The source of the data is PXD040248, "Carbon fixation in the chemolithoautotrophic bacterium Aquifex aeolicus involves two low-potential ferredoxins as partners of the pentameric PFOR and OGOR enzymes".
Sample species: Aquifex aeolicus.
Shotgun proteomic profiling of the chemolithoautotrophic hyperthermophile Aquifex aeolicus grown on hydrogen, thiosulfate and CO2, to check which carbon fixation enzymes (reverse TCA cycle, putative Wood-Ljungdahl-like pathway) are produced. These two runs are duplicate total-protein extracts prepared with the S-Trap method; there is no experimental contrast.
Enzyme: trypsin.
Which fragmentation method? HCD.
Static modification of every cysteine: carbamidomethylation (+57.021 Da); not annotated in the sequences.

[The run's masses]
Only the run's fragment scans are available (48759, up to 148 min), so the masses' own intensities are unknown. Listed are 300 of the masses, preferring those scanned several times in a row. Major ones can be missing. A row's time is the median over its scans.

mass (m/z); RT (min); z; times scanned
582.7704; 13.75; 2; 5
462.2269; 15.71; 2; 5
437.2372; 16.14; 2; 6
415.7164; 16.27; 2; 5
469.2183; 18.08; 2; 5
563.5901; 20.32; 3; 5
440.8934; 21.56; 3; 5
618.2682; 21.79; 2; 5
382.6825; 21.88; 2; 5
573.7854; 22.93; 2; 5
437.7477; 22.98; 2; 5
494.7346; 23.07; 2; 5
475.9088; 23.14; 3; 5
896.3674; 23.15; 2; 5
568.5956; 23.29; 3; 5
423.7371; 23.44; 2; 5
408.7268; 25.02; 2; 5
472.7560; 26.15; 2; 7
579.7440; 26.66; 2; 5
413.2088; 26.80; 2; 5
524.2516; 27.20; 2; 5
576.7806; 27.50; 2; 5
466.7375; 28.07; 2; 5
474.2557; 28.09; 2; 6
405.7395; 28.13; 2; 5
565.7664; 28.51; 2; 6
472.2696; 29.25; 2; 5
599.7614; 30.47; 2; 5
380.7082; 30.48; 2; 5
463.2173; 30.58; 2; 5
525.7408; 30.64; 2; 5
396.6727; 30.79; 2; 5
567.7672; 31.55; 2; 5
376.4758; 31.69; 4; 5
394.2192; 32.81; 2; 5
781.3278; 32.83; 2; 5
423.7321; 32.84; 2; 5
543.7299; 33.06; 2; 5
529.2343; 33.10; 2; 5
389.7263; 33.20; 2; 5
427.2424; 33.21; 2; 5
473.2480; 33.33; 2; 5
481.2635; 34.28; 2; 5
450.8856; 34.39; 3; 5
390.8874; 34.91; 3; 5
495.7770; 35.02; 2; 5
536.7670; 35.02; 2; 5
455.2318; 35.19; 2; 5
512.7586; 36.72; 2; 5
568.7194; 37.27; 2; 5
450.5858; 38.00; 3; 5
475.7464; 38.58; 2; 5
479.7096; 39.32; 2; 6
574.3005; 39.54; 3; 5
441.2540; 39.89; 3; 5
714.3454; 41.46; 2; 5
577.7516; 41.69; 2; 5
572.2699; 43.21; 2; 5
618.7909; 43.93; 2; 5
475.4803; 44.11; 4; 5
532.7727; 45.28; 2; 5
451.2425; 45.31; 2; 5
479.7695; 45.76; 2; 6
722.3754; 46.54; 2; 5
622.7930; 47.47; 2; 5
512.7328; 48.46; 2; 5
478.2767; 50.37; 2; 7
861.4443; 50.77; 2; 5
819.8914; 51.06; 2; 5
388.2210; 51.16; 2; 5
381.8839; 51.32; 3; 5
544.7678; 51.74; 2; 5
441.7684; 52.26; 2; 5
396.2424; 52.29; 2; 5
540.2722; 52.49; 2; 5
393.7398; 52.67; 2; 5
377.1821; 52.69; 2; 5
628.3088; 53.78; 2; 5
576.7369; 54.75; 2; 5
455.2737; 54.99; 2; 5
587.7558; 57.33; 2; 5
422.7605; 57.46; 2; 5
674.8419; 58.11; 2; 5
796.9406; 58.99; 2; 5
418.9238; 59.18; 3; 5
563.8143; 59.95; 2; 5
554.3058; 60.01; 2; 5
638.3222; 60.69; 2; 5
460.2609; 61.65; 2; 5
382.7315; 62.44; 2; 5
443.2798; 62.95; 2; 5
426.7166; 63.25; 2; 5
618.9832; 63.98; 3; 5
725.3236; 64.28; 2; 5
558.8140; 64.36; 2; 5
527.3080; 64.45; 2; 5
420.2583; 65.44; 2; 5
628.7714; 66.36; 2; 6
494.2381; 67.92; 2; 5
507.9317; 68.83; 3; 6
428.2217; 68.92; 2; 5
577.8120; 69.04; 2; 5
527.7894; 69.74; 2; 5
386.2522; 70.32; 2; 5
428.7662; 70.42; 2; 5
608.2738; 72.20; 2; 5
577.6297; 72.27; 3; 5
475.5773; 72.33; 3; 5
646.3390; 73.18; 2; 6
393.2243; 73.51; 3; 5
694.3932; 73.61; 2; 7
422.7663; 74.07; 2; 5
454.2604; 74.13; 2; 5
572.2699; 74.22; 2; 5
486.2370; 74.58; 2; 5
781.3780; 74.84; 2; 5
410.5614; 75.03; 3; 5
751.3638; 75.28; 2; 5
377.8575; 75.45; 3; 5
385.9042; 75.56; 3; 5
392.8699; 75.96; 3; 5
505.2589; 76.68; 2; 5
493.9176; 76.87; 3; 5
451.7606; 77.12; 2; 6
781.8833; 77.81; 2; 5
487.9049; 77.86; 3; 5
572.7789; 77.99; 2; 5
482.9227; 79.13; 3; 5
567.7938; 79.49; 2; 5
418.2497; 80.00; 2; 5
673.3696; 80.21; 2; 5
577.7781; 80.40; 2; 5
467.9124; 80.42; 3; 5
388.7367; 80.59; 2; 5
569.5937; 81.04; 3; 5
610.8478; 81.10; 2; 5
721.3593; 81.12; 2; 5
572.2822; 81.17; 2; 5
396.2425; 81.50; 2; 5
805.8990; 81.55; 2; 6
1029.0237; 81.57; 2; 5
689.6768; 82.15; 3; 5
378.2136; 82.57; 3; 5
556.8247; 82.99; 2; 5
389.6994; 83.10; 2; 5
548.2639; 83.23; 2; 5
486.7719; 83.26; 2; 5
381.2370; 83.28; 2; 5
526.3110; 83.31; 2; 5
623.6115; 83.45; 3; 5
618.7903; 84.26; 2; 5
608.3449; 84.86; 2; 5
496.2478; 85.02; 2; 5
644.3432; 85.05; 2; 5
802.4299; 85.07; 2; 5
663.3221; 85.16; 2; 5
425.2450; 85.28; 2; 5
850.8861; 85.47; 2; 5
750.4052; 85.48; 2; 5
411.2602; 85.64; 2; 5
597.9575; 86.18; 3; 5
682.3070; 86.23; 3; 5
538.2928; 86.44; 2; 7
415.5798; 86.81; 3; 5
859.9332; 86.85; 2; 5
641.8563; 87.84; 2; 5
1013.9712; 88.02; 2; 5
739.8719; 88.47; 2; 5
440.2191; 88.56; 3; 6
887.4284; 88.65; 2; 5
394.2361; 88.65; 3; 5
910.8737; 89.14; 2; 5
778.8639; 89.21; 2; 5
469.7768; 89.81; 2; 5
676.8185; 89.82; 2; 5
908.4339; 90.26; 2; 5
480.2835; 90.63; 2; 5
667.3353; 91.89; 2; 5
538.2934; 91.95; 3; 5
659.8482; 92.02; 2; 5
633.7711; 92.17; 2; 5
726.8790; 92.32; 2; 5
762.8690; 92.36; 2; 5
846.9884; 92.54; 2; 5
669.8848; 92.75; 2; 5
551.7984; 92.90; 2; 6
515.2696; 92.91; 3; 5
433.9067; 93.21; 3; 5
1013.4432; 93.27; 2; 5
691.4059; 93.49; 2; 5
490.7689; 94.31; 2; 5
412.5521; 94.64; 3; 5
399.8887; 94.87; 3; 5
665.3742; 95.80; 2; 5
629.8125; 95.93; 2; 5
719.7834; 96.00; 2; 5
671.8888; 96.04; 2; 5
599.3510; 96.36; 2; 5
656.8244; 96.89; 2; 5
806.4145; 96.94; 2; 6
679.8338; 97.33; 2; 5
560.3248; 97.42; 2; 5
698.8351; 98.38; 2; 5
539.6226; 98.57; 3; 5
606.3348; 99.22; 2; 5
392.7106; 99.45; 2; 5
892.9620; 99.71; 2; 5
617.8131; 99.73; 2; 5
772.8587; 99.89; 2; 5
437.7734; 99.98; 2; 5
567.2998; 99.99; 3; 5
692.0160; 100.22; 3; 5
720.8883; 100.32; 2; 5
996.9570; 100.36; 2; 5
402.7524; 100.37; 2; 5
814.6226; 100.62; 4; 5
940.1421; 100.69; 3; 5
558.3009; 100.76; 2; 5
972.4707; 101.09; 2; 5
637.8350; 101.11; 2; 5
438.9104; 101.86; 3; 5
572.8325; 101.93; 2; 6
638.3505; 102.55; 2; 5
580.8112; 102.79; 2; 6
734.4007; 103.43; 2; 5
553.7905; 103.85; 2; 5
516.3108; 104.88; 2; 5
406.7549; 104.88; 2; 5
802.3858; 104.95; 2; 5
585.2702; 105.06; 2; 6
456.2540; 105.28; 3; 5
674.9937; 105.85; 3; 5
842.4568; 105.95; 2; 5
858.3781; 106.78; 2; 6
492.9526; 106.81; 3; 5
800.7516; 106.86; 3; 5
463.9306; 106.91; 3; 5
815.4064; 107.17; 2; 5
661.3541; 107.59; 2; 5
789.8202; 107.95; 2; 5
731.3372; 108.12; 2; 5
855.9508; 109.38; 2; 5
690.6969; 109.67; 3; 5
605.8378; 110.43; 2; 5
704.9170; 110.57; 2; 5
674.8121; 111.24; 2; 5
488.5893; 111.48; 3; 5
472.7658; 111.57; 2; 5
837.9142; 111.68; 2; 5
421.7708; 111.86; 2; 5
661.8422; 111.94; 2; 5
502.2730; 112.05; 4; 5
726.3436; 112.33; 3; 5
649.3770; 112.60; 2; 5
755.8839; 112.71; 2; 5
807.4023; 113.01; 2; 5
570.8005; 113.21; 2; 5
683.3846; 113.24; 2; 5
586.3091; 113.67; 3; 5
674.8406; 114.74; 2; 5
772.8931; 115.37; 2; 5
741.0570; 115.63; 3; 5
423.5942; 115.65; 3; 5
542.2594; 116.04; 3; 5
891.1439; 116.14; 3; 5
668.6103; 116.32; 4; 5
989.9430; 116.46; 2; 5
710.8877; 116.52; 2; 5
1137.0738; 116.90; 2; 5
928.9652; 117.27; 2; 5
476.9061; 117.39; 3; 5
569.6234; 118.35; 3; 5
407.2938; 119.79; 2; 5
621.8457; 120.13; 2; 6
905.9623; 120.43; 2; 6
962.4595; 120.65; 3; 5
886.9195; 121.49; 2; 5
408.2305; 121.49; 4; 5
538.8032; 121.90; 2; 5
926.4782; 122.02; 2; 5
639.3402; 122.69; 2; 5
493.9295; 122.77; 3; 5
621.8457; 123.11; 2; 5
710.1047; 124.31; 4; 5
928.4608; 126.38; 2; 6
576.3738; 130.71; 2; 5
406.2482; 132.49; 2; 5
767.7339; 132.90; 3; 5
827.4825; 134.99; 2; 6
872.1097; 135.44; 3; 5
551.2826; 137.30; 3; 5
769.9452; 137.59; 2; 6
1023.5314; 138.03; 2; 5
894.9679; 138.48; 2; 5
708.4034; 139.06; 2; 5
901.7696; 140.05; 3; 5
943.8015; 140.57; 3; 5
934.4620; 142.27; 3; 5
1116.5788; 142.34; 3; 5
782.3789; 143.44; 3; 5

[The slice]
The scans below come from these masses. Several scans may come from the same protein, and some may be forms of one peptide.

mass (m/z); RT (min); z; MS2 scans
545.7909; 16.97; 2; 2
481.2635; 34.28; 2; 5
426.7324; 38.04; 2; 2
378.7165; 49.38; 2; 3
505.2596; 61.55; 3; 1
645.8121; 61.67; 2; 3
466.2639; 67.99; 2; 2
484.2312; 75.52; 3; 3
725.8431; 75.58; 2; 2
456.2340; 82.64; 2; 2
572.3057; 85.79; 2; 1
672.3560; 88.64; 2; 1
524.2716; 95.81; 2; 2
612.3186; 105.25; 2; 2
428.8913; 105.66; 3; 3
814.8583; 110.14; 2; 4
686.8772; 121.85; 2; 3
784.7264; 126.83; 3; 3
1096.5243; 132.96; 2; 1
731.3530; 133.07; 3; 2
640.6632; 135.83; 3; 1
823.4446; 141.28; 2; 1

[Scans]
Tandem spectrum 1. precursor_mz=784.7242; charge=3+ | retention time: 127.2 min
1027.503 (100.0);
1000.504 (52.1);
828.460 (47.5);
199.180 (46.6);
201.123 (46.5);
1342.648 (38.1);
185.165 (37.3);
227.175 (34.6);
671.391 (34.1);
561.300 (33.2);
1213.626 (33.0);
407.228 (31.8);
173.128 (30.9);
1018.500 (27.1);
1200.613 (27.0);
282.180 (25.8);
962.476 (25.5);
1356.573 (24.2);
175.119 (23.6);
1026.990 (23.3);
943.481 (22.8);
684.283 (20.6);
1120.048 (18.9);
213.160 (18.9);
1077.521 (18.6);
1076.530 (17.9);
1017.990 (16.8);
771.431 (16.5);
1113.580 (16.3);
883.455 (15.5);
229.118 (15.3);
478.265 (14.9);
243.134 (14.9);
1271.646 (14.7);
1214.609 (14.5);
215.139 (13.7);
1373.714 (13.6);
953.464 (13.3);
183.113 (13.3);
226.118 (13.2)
Assigned peaks: 1000.504 (y10), 828.460 (y8), 201.123 (b2), 561.300 (y5), 173.128 (a2), 1018.500 (y20-NH3++), 1200.613 (y12), 282.180 (b3-H2O), 962.476 (y19++), 175.119 (y1), 1026.990 (y20++), 943.481 (y9), 1120.048 (y22++), 1076.530 (y21++), 1017.990 (y20-H2O++), 771.431 (y7), 1113.580 (y11), 229.118 (VE internal), 1271.646 (y13), 953.464 (y19-H2O++), 183.113 (b2-H2O)
Assignment: LSVEGVEEHTASLGN[+0.9840]GPISALDR (almost certain)

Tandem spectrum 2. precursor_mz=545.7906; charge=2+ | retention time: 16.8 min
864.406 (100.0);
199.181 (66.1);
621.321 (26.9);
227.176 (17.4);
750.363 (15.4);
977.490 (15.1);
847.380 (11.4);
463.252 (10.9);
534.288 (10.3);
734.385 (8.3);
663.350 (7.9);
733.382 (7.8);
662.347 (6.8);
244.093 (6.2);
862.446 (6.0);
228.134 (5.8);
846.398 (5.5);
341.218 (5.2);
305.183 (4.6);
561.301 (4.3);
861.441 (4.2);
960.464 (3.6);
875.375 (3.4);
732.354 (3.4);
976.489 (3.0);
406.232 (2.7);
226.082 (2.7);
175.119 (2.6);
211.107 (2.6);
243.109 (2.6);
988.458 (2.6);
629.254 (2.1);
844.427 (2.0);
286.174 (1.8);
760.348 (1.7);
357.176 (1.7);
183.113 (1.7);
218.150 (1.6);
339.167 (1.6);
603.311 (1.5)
Assigned peaks: 864.406 (y9), 199.181 (a2), 621.321 (y7), 227.176 (b2), 750.363 (y8), 977.490 (y10), 847.380 (y9-NH3), 463.252 (y5), 534.288 (y6), 244.093 (NE internal), 846.398 (y9-H2O), 341.218 (b3), 305.183 (y3), 960.464 (y10-NH3), 732.354 (y8-H2O), 406.232 (y4), 226.082 (NE-H2O internal), 357.176 (INE internal), 218.150 (y2), 339.167 (INE-H2O internal), 603.311 (y7-H2O)
Assignment: IINESAGTSAK (almost certain)
Probable co-eluting peptide: INQATGTVER [z=2] - 175.119 (y1), 228.134 (b2), 561.301 (y5), 662.347 (y6), 733.382 (y7), 861.441 (y8)

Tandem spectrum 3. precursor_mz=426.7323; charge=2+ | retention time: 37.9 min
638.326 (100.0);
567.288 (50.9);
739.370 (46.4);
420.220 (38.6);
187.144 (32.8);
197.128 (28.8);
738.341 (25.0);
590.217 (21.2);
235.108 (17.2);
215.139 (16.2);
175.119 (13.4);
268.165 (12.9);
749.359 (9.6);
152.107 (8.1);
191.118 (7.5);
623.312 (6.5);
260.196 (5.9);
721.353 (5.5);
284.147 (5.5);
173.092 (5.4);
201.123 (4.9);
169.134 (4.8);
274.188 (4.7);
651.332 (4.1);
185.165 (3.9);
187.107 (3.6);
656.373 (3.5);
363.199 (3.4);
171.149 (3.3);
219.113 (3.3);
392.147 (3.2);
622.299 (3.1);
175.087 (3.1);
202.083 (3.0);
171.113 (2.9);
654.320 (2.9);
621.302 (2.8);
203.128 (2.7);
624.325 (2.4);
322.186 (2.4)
Assigned peaks: 638.326 (y6), 567.288 (y5), 739.370 (y7), 420.220 (y4), 187.144 (a2), 197.128 (b2-H2O), 215.139 (b2), 175.119 (y1), 268.165 (b3-H2O), 191.118 (AF-CO internal), 284.147 (y5++), 173.092 (TA internal), 363.199 (y3), 219.113 (AF internal), 621.302 (y6-NH3)
Assignment: LTAFGSTR (almost certain)

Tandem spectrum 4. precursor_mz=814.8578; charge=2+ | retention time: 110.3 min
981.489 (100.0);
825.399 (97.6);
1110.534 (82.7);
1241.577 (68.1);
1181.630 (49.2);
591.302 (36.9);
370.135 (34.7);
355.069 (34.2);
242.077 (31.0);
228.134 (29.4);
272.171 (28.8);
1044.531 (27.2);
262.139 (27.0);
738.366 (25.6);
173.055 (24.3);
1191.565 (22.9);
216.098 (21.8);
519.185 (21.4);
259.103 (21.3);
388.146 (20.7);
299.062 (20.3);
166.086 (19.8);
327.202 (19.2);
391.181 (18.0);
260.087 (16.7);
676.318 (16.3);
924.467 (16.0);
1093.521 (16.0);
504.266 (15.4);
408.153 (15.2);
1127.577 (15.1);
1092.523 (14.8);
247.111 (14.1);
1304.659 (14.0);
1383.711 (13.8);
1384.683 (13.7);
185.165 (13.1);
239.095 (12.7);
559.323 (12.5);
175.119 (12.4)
Assigned peaks: 981.489 (y9), 825.399 (y7), 1110.534 (y10), 1241.577 (y11), 591.302 (y5), 370.135 (b4-H2O), 242.077 (b3-H2O), 262.139 (y2), 738.366 (y6), 173.055 (b2), 216.098 (SQ internal), 519.185 (b5), 388.146 (b4), 391.181 (y3), 260.087 (b3), 676.318 (y12-H2O++), 924.467 (y8), 1093.521 (y10-H2O M+1), 504.266 (y4), 1092.523 (y10-H2O)
Assignment: DGSQMEGVSFSLEDK (almost certain)

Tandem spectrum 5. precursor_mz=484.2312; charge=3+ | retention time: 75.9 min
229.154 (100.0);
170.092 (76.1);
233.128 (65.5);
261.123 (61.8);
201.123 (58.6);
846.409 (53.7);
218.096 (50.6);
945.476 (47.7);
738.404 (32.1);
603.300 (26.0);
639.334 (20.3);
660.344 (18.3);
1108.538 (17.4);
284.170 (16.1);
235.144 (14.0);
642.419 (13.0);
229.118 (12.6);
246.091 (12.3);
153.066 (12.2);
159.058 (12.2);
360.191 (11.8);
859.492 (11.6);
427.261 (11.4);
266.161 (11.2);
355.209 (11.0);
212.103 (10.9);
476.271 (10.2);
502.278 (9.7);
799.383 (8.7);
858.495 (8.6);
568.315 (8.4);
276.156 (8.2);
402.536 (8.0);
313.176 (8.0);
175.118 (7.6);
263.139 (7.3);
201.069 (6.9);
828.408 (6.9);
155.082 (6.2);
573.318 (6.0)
Assigned peaks: 846.409 (y8), 218.096 (a2), 945.476 (y9), 603.300 (y11++), 660.344 (y6), 1108.538 (y10), 284.170 (y2), 246.091 (b2), 360.191 (PYV internal), 266.161 (y2-H2O), 355.209 (y3), 502.278 (y4), 402.536 (y11+++), 828.408 (y8-H2O), 573.318 (y5)
Assignment: NMPYVGESAFAHK (almost certain)

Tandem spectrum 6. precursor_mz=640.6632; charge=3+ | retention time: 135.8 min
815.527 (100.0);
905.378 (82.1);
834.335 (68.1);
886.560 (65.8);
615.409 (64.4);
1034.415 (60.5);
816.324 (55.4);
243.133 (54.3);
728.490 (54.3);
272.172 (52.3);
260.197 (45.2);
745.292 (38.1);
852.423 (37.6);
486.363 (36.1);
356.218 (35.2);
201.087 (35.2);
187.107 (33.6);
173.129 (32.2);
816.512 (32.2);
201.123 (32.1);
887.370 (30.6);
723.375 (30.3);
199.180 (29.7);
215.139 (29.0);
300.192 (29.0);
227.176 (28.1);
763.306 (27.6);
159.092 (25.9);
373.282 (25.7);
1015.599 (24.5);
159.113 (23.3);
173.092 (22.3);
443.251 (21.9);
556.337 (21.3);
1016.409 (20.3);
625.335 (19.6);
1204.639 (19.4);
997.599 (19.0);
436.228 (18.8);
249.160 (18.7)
Assigned peaks: 815.527 (y7), 905.378 (b8), 834.335 (b7), 886.560 (y8), 615.409 (y5), 1034.415 (b9), 816.324 (b7-H2O), 243.133 (LE internal), 728.490 (y6), 260.197 (y2), 745.292 (b6-H2O), 486.363 (y4), 356.218 (LEL internal), 201.087 (EA internal), 173.129 (SL-CO internal), 201.123 (SL internal), 887.370 (b8-H2O), 199.180 (LL-CO internal), 215.139 (LE-CO internal), 227.176 (LL internal), 763.306 (b6), 373.282 (y3), 1015.599 (y9), 173.092 (EA-CO internal), 443.251 (SLEL internal), 1016.409 (b9-H2O), 997.599 (y9-H2O)
Assignment: EGYHFEAAEASLELLIK (almost certain)
Probable co-eluting peptide: SVLLIDADIQESSLNFR [z=3] - 187.107 (b2), 300.192 (b3), 436.228 (y3), 723.375 (y6), 852.423 (y7)

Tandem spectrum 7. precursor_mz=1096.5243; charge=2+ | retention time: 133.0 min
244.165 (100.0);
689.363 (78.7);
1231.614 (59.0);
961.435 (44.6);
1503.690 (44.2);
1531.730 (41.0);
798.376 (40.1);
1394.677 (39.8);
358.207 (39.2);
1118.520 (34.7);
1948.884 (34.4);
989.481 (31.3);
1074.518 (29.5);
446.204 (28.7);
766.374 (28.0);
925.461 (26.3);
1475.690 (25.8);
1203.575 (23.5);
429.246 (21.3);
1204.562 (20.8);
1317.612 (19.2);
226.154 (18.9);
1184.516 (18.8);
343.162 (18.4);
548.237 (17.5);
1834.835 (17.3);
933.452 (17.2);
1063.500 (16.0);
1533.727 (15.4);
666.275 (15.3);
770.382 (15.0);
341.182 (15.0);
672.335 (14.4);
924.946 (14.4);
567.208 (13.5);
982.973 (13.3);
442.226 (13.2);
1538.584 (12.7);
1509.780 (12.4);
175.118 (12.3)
Assigned peaks: 244.165 (y2), 689.363 (y6), 1231.614 (y11), 961.435 (b8), 1503.690 (b13), 1531.730 (y13), 798.376 (b7), 1394.677 (y12), 358.207 (y3), 1118.520 (y10), 1948.884 (b17), 989.481 (y9), 1074.518 (b9), 446.204 (PYAN internal), 766.374 (y13++), 1475.690 (a13), 1203.575 (b10), 429.246 (y4), 1317.612 (b12), 226.154 (y2-H2O), 548.237 (b5), 1834.835 (b16), 933.452 (a8), 770.382 (a7), 341.182 (y3-NH3), 672.335 (y6-NH3), 924.946 (y16++)
Assignment: LDDFGIHYIEGGWPYANPK (almost certain)

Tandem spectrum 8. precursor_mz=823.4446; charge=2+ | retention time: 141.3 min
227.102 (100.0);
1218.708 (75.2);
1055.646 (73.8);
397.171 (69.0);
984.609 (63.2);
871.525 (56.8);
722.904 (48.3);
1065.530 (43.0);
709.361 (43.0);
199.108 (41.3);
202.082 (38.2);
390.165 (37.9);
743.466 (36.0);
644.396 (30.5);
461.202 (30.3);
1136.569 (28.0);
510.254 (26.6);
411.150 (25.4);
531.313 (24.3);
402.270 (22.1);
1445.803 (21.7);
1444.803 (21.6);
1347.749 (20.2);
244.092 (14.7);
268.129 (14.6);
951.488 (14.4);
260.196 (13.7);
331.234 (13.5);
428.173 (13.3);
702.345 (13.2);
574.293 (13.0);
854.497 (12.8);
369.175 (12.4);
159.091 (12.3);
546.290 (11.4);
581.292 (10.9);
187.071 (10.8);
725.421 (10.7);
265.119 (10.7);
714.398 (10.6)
Assigned peaks: 227.102 (PE internal), 1218.708 (y11), 1055.646 (y10), 984.609 (y9), 871.525 (y8), 722.904 (y13++), 199.108 (PE-CO internal), 202.082 (b2), 390.165 (PEY internal), 743.466 (y7), 644.396 (y6), 461.202 (PEYA internal), 411.150 (b4-NH3), 531.313 (y5), 402.270 (y4), 1445.803 (y13 M+1), 1444.803 (y13), 1347.749 (y12), 260.196 (y2), 331.234 (y3), 428.173 (b4), 702.345 (PEYALQ internal), 854.497 (y8-NH3), 714.398 (y13-NH3++)
Assignment: SNPEYALQVLEAALK (almost certain)

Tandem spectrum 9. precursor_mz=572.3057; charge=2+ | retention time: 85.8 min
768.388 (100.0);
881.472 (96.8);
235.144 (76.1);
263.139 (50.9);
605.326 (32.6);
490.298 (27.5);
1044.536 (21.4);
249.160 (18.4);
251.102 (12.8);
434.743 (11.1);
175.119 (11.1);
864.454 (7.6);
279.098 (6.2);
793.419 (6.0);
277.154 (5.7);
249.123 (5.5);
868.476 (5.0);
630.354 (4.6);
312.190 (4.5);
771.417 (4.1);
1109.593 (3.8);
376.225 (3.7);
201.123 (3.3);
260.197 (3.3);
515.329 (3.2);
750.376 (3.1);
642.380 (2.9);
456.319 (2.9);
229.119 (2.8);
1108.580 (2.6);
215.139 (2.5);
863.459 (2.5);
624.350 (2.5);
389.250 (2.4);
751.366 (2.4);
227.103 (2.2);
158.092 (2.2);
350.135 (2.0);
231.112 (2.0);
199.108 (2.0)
Assigned peaks: 768.388 (y6), 881.472 (y7), 235.144 (a2), 263.139 (b2), 605.326 (y5), 490.298 (y4), 1044.536 (y8), 249.160 (YI-CO internal), 175.119 (y1), 864.454 (y7-NH3), 277.154 (YI internal), 376.225 (b3), 750.376 (y6-H2O), 215.139 (TL internal), 863.459 (y7-H2O), 389.250 (y3), 751.366 (y6-NH3), 158.092 (y1-NH3)
Assignment: VYIYDTTLR (almost certain)
Probable co-eluting peptide: DYAYDIVQR [z=2] - 279.098 (b2), 350.135 (b3), 515.329 (y4), 630.354 (y5), 793.419 (y6)

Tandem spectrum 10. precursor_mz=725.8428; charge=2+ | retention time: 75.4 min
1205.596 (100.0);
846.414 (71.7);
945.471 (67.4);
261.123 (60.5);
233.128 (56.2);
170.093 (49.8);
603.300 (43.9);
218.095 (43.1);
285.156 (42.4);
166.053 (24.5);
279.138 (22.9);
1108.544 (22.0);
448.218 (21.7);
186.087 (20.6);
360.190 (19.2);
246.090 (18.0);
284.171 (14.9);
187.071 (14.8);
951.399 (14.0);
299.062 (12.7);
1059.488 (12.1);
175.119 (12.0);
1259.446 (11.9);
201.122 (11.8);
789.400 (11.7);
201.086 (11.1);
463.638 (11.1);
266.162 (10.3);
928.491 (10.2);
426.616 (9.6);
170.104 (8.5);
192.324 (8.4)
Same neutral mass as scan 5, in a different charge state and at about the same time. Shared peaks include that scan's b2, y2, y8, y9, y10 and y11++.
Assigned peaks: 1205.596 (y11), 846.414 (y8), 945.471 (y9), 261.123 (PY internal), 233.128 (PY-CO internal), 603.300 (y11++), 218.095 (a2), 1108.544 (y10), 360.190 (PYV internal), 246.090 (b2), 284.171 (y2), 187.071 (GE internal), 789.400 (y7), 266.162 (y2-H2O)
Assignment: NMPYVGESAFAHK (almost certain)

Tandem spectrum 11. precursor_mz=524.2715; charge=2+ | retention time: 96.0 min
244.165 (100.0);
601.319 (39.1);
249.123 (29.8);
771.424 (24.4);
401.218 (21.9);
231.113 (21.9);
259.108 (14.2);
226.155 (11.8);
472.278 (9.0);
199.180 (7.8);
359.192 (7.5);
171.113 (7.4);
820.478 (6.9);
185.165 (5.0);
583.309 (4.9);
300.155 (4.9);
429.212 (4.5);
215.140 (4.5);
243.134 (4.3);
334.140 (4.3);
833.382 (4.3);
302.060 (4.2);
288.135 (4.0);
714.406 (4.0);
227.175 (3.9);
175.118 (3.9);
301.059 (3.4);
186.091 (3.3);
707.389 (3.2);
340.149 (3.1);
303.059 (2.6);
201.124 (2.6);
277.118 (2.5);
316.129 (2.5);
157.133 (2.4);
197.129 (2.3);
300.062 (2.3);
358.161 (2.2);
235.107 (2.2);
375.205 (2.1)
Assigned peaks: 244.165 (y2), 601.319 (y5), 249.123 (a2), 771.424 (y7), 259.108 (b2-H2O), 226.155 (y2-H2O), 472.278 (y4), 359.192 (y3), 171.113 (GI internal), 583.309 (y5-H2O), 300.155 (GIE internal), 429.212 (b4-H2O), 215.140 (IE-CO internal), 243.134 (IE internal), 334.140 (b3), 714.406 (y6), 340.149 (EID-H2O internal), 277.118 (b2), 316.129 (b3-H2O), 358.161 (EID internal)
Assignment: EFGIEIDPK (almost certain)

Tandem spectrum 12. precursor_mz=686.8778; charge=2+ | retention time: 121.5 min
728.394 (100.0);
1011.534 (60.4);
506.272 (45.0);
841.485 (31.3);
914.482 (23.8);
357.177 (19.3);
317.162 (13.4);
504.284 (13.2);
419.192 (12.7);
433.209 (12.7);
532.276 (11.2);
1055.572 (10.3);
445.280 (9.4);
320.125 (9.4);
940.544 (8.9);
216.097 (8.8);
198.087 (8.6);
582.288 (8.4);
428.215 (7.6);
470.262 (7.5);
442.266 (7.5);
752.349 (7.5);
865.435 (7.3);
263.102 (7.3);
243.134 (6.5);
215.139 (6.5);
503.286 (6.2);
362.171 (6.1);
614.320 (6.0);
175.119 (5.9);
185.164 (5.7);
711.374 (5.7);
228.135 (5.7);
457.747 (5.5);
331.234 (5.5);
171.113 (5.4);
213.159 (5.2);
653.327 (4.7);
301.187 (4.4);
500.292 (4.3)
Assigned peaks: 728.394 (y6), 841.485 (y7), 357.177 (ENL internal), 504.284 (a5), 419.192 (GFDV internal), 433.209 (b4), 532.276 (b5), 1055.572 (y9), 320.125 (GFD internal), 940.544 (y8), 582.288 (PQENL internal), 503.286 (y4), 362.171 (FDV internal), 614.320 (y5-NH3), 711.374 (y6-NH3), 171.113 (b2)
Assignment: LGFDVIPQENLK (almost certain)
Probable co-eluting peptide: GGTFPPDLEEAIK [z=2] - 216.097 (b3), 331.234 (y3), 914.482 (y8), 1011.534 (y9)

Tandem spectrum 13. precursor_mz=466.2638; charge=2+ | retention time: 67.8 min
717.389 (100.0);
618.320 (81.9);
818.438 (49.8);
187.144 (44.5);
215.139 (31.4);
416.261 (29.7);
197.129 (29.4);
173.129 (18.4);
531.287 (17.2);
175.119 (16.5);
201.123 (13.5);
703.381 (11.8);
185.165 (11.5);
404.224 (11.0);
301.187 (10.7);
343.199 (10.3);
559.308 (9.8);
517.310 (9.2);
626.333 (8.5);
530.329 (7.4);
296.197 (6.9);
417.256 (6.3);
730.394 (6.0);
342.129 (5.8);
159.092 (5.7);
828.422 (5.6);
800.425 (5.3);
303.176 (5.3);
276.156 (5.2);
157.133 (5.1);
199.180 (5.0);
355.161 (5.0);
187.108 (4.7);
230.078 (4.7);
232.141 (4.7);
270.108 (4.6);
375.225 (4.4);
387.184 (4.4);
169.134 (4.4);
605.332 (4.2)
Assigned peaks: 717.389 (y7), 618.320 (y6), 818.438 (y8), 187.144 (a2), 215.139 (b2), 416.261 (y4), 197.129 (b2-H2O), 173.129 (TV-CO internal), 531.287 (y5), 175.119 (y1), 201.123 (TV internal), 296.197 (b3-H2O), 800.425 (y8-H2O), 303.176 (y3), 187.108 (VS internal), 232.141 (y2), 387.184 (SDLA internal)
Assignment: ITVSDLAGR (almost certain)

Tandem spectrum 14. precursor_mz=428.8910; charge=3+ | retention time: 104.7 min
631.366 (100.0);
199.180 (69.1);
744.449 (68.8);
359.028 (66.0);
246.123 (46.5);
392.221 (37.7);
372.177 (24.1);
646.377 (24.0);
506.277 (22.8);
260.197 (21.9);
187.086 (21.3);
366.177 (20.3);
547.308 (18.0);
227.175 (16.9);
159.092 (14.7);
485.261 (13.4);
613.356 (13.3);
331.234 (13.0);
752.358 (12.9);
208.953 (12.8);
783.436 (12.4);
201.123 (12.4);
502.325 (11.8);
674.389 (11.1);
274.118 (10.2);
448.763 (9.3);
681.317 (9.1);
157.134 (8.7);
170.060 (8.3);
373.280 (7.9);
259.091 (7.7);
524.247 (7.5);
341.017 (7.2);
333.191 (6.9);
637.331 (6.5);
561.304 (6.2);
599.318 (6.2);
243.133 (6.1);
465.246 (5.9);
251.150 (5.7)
Assigned peaks: 246.123 (a2), 392.221 (y7++), 646.377 (y6), 506.277 (y9++), 260.197 (y2), 366.177 (DLH internal), 547.308 (y5), 159.092 (Imm-W), 331.234 (y3), 783.436 (y7), 274.118 (b2), 448.763 (y8++), 599.318 (y10++), 465.246 (DLHV internal)
Assignment: SWDLHVTDALK (almost certain)

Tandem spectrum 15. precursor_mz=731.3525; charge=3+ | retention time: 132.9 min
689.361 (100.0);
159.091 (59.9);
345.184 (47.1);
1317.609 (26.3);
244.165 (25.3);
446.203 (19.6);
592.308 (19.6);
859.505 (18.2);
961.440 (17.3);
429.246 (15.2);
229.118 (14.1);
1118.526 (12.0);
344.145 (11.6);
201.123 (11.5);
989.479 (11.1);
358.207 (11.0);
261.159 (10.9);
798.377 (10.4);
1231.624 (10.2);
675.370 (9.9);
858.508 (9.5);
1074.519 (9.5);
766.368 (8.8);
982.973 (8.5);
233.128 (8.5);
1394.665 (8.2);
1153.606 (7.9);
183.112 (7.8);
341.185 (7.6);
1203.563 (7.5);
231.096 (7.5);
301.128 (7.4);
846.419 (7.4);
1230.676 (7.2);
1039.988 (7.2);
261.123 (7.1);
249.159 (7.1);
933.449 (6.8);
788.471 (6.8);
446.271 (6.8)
Same neutral mass as scan 7, at another charge and at about the same time. Shared peaks include scan 7's y2, y3, y4, y6, y9, y10, y12 and y13++.
Assigned peaks: 689.361 (y6), 159.091 (Imm-W), 345.184 (y6++), 1317.609 (b12), 244.165 (y2), 446.203 (PYAN internal), 592.308 (y5), 961.440 (b8), 429.246 (y4), 229.118 (b2), 1118.526 (y10), 344.145 (b3), 201.123 (a2), 989.479 (y9), 358.207 (y3), 798.377 (b7), 1074.519 (b9), 766.368 (y13++), 233.128 (PY-CO internal), 1394.665 (y12), 341.185 (y3-NH3), 1203.563 (b10), 301.128 (HY internal), 1039.988 (y18++), 261.123 (PY internal), 933.449 (a8)
Assignment: LDDFGIHYIEGGWPYANPK (almost certain)

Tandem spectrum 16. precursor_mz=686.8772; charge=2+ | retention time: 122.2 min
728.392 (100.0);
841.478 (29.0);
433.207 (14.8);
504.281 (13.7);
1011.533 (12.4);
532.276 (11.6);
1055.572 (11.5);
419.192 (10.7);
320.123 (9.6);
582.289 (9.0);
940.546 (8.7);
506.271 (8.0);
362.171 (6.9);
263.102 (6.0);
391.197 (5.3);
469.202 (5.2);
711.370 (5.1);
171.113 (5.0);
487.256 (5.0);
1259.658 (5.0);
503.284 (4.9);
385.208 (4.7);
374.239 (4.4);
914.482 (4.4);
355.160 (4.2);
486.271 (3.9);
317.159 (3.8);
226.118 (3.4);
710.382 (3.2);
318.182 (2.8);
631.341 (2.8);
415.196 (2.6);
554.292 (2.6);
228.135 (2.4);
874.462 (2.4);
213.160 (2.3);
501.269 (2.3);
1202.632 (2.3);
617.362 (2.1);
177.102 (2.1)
Same precursor as scan 12. Shared peaks include that scan's b2, b4, b5, y4, y6, y7, y8 and y9.
Assigned peaks: 728.392 (y6), 841.478 (y7), 433.207 (b4), 504.281 (a5), 532.276 (b5), 1055.572 (y9), 419.192 (GFDV internal), 320.123 (GFD internal), 582.289 (PQENL internal), 940.546 (y8), 362.171 (FDV internal), 263.102 (FD internal), 469.202 (PQEN internal), 711.370 (y6-NH3), 171.113 (b2), 1259.658 (y11), 503.284 (y4), 374.239 (y3), 355.160 (PQE internal), 226.118 (PQ internal), 710.382 (y6-H2O), 318.182 (b3), 631.341 (y5), 415.196 (b4-H2O), 228.135 (NL internal), 213.160 (VI internal), 1202.632 (y10)
Assignment: LGFDVIPQENLK (almost certain)

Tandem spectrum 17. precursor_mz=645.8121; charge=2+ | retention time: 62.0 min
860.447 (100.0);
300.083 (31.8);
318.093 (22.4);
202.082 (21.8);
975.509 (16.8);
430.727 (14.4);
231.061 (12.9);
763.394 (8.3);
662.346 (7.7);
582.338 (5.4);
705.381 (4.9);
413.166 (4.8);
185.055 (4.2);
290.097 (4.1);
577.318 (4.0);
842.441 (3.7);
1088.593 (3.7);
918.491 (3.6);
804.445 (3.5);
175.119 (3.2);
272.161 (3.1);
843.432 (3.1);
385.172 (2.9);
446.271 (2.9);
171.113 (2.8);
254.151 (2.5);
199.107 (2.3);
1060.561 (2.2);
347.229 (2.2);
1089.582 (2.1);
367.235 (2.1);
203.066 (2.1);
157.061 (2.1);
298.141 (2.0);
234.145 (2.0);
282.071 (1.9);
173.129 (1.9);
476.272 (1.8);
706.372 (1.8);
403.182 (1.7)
Assigned peaks: 860.447 (y8), 300.083 (b3-H2O), 318.093 (b3), 430.727 (y8++), 231.061 (b2), 763.394 (y7), 662.346 (y6), 413.166 (b4-H2O), 290.097 (a3), 842.441 (y8-H2O), 175.119 (y1), 272.161 (ATV internal), 446.271 (y4), 171.113 (PT-CO internal), 254.151 (ATV-H2O internal), 199.107 (PT internal), 1060.561 (y10), 203.066 (a2)
Assignment: DDSLPTSEATVR (almost certain)
Probable co-eluting peptide: SNIGNVQTELSK [z=2] - 202.082 (b2), 234.145 (y2), 347.229 (y3), 476.272 (y4), 577.318 (y5), 705.381 (y6), 804.445 (y7), 918.491 (y8), 975.509 (y9), 1088.593 (y10)

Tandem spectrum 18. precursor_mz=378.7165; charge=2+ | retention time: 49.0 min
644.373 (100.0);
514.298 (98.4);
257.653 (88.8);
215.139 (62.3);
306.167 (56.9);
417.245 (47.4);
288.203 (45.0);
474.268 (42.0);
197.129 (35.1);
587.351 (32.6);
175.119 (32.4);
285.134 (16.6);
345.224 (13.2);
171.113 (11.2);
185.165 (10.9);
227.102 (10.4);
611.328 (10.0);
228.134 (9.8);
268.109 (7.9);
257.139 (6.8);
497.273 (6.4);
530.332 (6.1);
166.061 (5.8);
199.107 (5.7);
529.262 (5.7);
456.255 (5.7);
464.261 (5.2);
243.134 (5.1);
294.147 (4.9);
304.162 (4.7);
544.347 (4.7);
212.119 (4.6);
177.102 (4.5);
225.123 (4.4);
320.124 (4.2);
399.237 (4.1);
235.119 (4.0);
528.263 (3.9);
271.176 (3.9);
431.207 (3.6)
Assigned peaks: no ion series assigned
Assignment: none found

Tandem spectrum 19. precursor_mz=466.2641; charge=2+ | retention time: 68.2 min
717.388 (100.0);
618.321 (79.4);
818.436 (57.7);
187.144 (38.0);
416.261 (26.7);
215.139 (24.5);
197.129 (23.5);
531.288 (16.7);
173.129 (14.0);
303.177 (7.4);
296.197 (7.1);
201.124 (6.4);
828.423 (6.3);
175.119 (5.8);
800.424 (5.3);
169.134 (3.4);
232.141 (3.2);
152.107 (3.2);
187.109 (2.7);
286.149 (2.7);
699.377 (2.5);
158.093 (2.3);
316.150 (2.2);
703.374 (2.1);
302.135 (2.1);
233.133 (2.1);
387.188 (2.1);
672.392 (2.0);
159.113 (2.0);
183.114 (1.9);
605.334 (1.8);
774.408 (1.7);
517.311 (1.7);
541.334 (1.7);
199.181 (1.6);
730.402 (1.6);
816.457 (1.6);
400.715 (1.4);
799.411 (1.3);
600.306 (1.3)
The same precursor as scan 13 and at about the same time. Shared peaks include that scan's y1, y2, y3, y4, y5, y6, y7 and y8.
Assigned peaks: 717.388 (y7), 618.321 (y6), 818.436 (y8), 187.144 (a2), 416.261 (y4), 215.139 (b2), 197.129 (b2-H2O), 531.288 (y5), 173.129 (TV-CO internal), 303.177 (y3), 296.197 (b3-H2O), 201.124 (TV internal), 175.119 (y1), 800.424 (y8-H2O), 232.141 (y2), 187.109 (VS internal), 286.149 (y3-NH3), 699.377 (y7-H2O), 158.093 (y1-NH3), 316.150 (SDL internal), 302.135 (VSD internal), 387.188 (SDLA internal), 159.113 (VS-CO internal), 183.114 (TV-H2O internal), 400.715 (y8-H2O++), 600.306 (y6-H2O)
Assignment: ITVSDLAGR (almost certain)

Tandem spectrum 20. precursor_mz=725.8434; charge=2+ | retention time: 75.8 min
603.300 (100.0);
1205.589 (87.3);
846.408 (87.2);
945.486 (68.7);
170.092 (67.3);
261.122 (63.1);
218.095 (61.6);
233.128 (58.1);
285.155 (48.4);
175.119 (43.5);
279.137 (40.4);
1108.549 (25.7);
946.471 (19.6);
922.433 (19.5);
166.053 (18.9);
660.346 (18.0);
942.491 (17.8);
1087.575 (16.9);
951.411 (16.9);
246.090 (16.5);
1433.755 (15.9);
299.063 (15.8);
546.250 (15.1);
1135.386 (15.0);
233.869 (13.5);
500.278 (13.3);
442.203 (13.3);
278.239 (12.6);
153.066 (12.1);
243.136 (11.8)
The same neutral mass as scan 5, in a different charge state and at about the same time. Recurring here: that scan's b2, y6, y8, y9, y10 and y11++.
Assigned peaks: 603.300 (y11++), 1205.589 (y11), 846.408 (y8), 945.486 (y9), 261.122 (PY internal), 218.095 (a2), 233.128 (PY-CO internal), 1108.549 (y10), 660.346 (y6), 246.090 (b2)
Assignment: NMPYVGESAFAHK (highly likely)

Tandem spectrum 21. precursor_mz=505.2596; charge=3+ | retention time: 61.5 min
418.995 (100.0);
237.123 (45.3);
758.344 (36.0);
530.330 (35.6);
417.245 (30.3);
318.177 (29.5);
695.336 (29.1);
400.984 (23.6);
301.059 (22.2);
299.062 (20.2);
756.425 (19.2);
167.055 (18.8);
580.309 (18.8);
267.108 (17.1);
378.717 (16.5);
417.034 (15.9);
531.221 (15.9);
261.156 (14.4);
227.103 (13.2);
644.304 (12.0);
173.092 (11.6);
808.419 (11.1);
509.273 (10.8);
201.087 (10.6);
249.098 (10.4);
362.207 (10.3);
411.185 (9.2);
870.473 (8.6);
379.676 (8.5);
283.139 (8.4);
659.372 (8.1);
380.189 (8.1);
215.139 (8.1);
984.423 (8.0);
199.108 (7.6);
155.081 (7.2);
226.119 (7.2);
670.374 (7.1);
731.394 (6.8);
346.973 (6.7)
Assigned peaks: 237.123 (a2), 758.344 (b6), 530.330 (y5), 417.245 (y4), 318.177 (y3), 756.425 (y7), 267.108 (EH internal), 378.717 (y7++), 531.221 (b4), 261.156 (y2), 227.103 (PE internal), 644.304 (b5), 249.098 (EH-H2O internal), 870.473 (y8), 379.676 (b6++), 659.372 (y6), 199.108 (PE-CO internal)
Assignment: TYEHINPELVGNK (almost certain)
Probable co-eluting peptide: EALDAFTNK [z=2] - 201.087 (b2), 509.273 (y4), 580.309 (y5), 695.336 (y6), 808.419 (y7)

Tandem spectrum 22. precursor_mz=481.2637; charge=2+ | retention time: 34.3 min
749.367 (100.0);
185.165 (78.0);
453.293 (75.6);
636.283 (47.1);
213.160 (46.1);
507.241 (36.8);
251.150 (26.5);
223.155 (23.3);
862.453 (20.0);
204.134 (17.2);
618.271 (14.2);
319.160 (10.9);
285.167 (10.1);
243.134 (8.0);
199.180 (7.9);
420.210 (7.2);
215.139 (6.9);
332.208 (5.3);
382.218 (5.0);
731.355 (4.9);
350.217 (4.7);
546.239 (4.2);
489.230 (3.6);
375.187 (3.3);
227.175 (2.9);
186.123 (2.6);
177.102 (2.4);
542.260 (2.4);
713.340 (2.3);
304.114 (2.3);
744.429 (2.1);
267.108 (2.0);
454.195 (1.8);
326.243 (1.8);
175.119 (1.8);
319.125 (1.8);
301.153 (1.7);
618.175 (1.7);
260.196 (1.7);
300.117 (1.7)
Assigned peaks: 749.367 (y7), 185.165 (a2), 636.283 (y6), 213.160 (b2), 507.241 (y5), 862.453 (y8), 204.134 (y2), 618.271 (y6-H2O), 319.160 (y3), 243.134 (IE internal), 199.180 (LI-CO internal), 420.210 (y4), 215.139 (IE-CO internal), 731.355 (y7-H2O), 489.230 (y5-H2O), 375.187 (y7++), 227.175 (LI internal), 186.123 (y2-H2O), 304.114 (STD internal), 326.243 (b3), 301.153 (y3-H2O)
Assignment: VLIESTDGK (almost certain)

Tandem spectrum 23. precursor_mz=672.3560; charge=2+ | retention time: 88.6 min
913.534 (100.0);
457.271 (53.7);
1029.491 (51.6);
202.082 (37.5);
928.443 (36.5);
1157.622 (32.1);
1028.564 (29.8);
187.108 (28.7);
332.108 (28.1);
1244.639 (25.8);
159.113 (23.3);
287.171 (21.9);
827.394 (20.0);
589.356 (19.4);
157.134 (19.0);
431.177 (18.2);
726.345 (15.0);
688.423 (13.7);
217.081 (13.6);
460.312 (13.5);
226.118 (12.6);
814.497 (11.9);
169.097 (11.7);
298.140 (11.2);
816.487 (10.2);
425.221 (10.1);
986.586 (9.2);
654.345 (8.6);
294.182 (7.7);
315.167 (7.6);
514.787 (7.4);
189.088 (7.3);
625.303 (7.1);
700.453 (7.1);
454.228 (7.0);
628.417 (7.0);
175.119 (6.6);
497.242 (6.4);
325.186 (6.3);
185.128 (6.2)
Assigned peaks: 913.534 (y8), 457.271 (y8++), 1028.564 (y9), 187.108 (b2), 332.108 (SED internal), 1244.639 (y11), 159.113 (a2), 589.356 (y5), 431.177 (b4), 688.423 (y6), 217.081 (SE internal), 460.312 (y4), 226.118 (PQ internal), 169.097 (b2-H2O), 298.140 (b3-H2O), 816.487 (y7), 654.345 (PQVESL internal), 514.787 (y9++), 189.088 (SE-CO internal), 454.228 (PQVE internal), 325.186 (PQV internal)
Assignment: VSEDPQVESLIK (almost certain)
Probable co-eluting peptide: SGGLTTTTAEMFK [z=2] - 202.082 (b3), 294.182 (y2), 315.167 (b4), 425.221 (y3), 625.303 (y5), 726.345 (y6), 827.394 (y7), 928.443 (y8), 1029.491 (y9)

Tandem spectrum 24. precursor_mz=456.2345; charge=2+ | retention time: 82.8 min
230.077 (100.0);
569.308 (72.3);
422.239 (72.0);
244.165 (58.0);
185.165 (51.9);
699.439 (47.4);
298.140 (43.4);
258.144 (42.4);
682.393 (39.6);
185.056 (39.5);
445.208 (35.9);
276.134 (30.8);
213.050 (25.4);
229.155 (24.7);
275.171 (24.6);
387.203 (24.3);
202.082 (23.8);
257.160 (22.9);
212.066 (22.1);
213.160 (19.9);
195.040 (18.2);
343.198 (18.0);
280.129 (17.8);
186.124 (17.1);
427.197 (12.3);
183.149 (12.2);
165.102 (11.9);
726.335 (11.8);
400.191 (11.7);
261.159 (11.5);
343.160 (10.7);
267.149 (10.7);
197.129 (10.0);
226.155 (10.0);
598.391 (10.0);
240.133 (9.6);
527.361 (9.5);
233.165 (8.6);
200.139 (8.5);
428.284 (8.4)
Assigned peaks: 230.077 (b2), 569.308 (y4), 422.239 (y3), 258.144 (y2-NH3), 682.393 (y5), 276.134 (FQ internal), 213.050 (b2-NH3), 275.171 (y2), 202.082 (a2), 257.160 (y2-H2O), 212.066 (b2-H2O), 261.159 (LF internal), 343.160 (b3), 233.165 (LF-CO internal)
Assignment: DNLFFQK (almost certain)

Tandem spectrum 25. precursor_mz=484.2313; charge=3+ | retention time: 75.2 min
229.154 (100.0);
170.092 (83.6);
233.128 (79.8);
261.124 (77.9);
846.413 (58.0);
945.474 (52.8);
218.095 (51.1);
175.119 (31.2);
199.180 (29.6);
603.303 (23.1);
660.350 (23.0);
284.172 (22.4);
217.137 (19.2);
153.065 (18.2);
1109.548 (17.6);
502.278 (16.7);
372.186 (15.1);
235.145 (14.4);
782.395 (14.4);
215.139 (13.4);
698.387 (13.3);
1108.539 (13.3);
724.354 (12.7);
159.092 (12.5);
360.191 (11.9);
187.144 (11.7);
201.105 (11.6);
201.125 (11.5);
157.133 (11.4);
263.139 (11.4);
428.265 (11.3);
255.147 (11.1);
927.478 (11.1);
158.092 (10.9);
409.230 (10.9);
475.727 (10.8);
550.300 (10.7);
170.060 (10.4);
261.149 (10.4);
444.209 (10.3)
Same neutral mass as scan 20, at another charge. Shared peaks include that scan's y6, y8, y9, y10 and y11++.
Assigned peaks: 846.413 (y8), 945.474 (y9), 218.095 (a2), 603.303 (y11++), 660.350 (y6), 284.172 (y2), 1109.548 (y10 M+1), 502.278 (y4), 1108.539 (y10), 360.191 (PYV internal), 927.478 (y9-H2O)
Assignment: NMPYVGESAFAHK (almost certain)

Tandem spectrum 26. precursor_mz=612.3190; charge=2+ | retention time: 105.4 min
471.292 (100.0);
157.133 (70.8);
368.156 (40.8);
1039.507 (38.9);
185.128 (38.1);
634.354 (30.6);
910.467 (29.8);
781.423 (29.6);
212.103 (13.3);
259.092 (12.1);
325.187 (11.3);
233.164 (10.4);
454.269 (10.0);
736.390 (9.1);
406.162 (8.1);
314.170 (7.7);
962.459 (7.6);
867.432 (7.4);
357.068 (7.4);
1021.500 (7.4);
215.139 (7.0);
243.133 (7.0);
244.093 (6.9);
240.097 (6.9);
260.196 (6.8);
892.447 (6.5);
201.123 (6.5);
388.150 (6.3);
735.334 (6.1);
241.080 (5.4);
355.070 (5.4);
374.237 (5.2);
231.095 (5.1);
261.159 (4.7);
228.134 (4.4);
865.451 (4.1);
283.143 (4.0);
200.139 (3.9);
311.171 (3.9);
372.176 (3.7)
Assigned peaks: 471.292 (y4), 157.133 (a2), 1039.507 (y8), 185.128 (b2), 634.354 (y5), 910.467 (y7), 781.423 (y6), 212.103 (PN internal), 259.092 (EE internal), 325.187 (PNL internal), 454.269 (y4-NH3), 406.162 (EEF internal), 314.170 (b3), 1021.500 (y8-H2O), 215.139 (LE-CO internal), 243.133 (LE internal), 260.196 (y2), 892.447 (y7-H2O), 388.150 (EEF-H2O internal), 735.334 (b6-H2O), 241.080 (EE-H2O internal), 374.237 (y3), 231.095 (EE-CO internal), 228.134 (NL internal), 200.139 (NL-CO internal), 372.176 (LEE internal)
Assignment: ALEEFYPNLK (almost certain)

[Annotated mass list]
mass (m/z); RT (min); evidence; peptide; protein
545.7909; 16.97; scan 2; IINESAGTSAK; cimA
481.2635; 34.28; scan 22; VLIESTDGK; cimA
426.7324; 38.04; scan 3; LTAFGSTR; cimA
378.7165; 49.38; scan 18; not assigned; -
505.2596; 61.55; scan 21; TYEHINPELVGNK; cimA
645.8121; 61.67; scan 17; DDSLPTSEATVR; cimA
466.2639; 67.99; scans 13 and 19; ITVSDLAGR; cimA
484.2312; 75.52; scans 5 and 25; NMPYVGESAFAHK; cimA
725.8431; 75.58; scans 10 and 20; NMPYVGESAFAHK; cimA
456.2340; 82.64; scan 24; DNLFFQK; cimA
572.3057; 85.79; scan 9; VYIYDTTLR; cimA
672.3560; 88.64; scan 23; VSEDPQVESLIK; cimA
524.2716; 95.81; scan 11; EFGIEIDPK; cimA
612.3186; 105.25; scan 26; ALEEFYPNLK; cimA
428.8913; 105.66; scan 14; SWDLHVTDALK; cimA
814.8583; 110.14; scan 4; DGSQMEGVSFSLEDK; cimA
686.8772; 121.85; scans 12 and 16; LGFDVIPQENLK; cimA
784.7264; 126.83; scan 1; LSVEGVEEHTASLGN[+0.9840]GPISALDR; cimA
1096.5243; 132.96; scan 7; LDDFGIHYIEGGWPYANPK; cimA
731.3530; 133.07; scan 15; LDDFGIHYIEGGWPYANPK; cimA
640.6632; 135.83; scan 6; EGYHFEAAEASLELLIK; cimA
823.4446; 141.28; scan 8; SNPEYALQVLEAALK; cimA

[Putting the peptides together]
- Scans 1, 2, 3, 4, 5, 6, 7, 8, 9, 10, 11, 12, 13, 14, 15, 16, 17, 19, 20, 21, 22, 23, 24, 25 and 26: 19 peptides of (R)-citramalate synthase (cimA, O66682). These scans cover residues 5-28, 35-60, 71-78, 84-95, 107-117, 154-168, 257-268, 288-300, 314-326, 329-337, 346-354, 371-387, 411-445, 450-459, 470-480 and 483-491 of its 528 residues.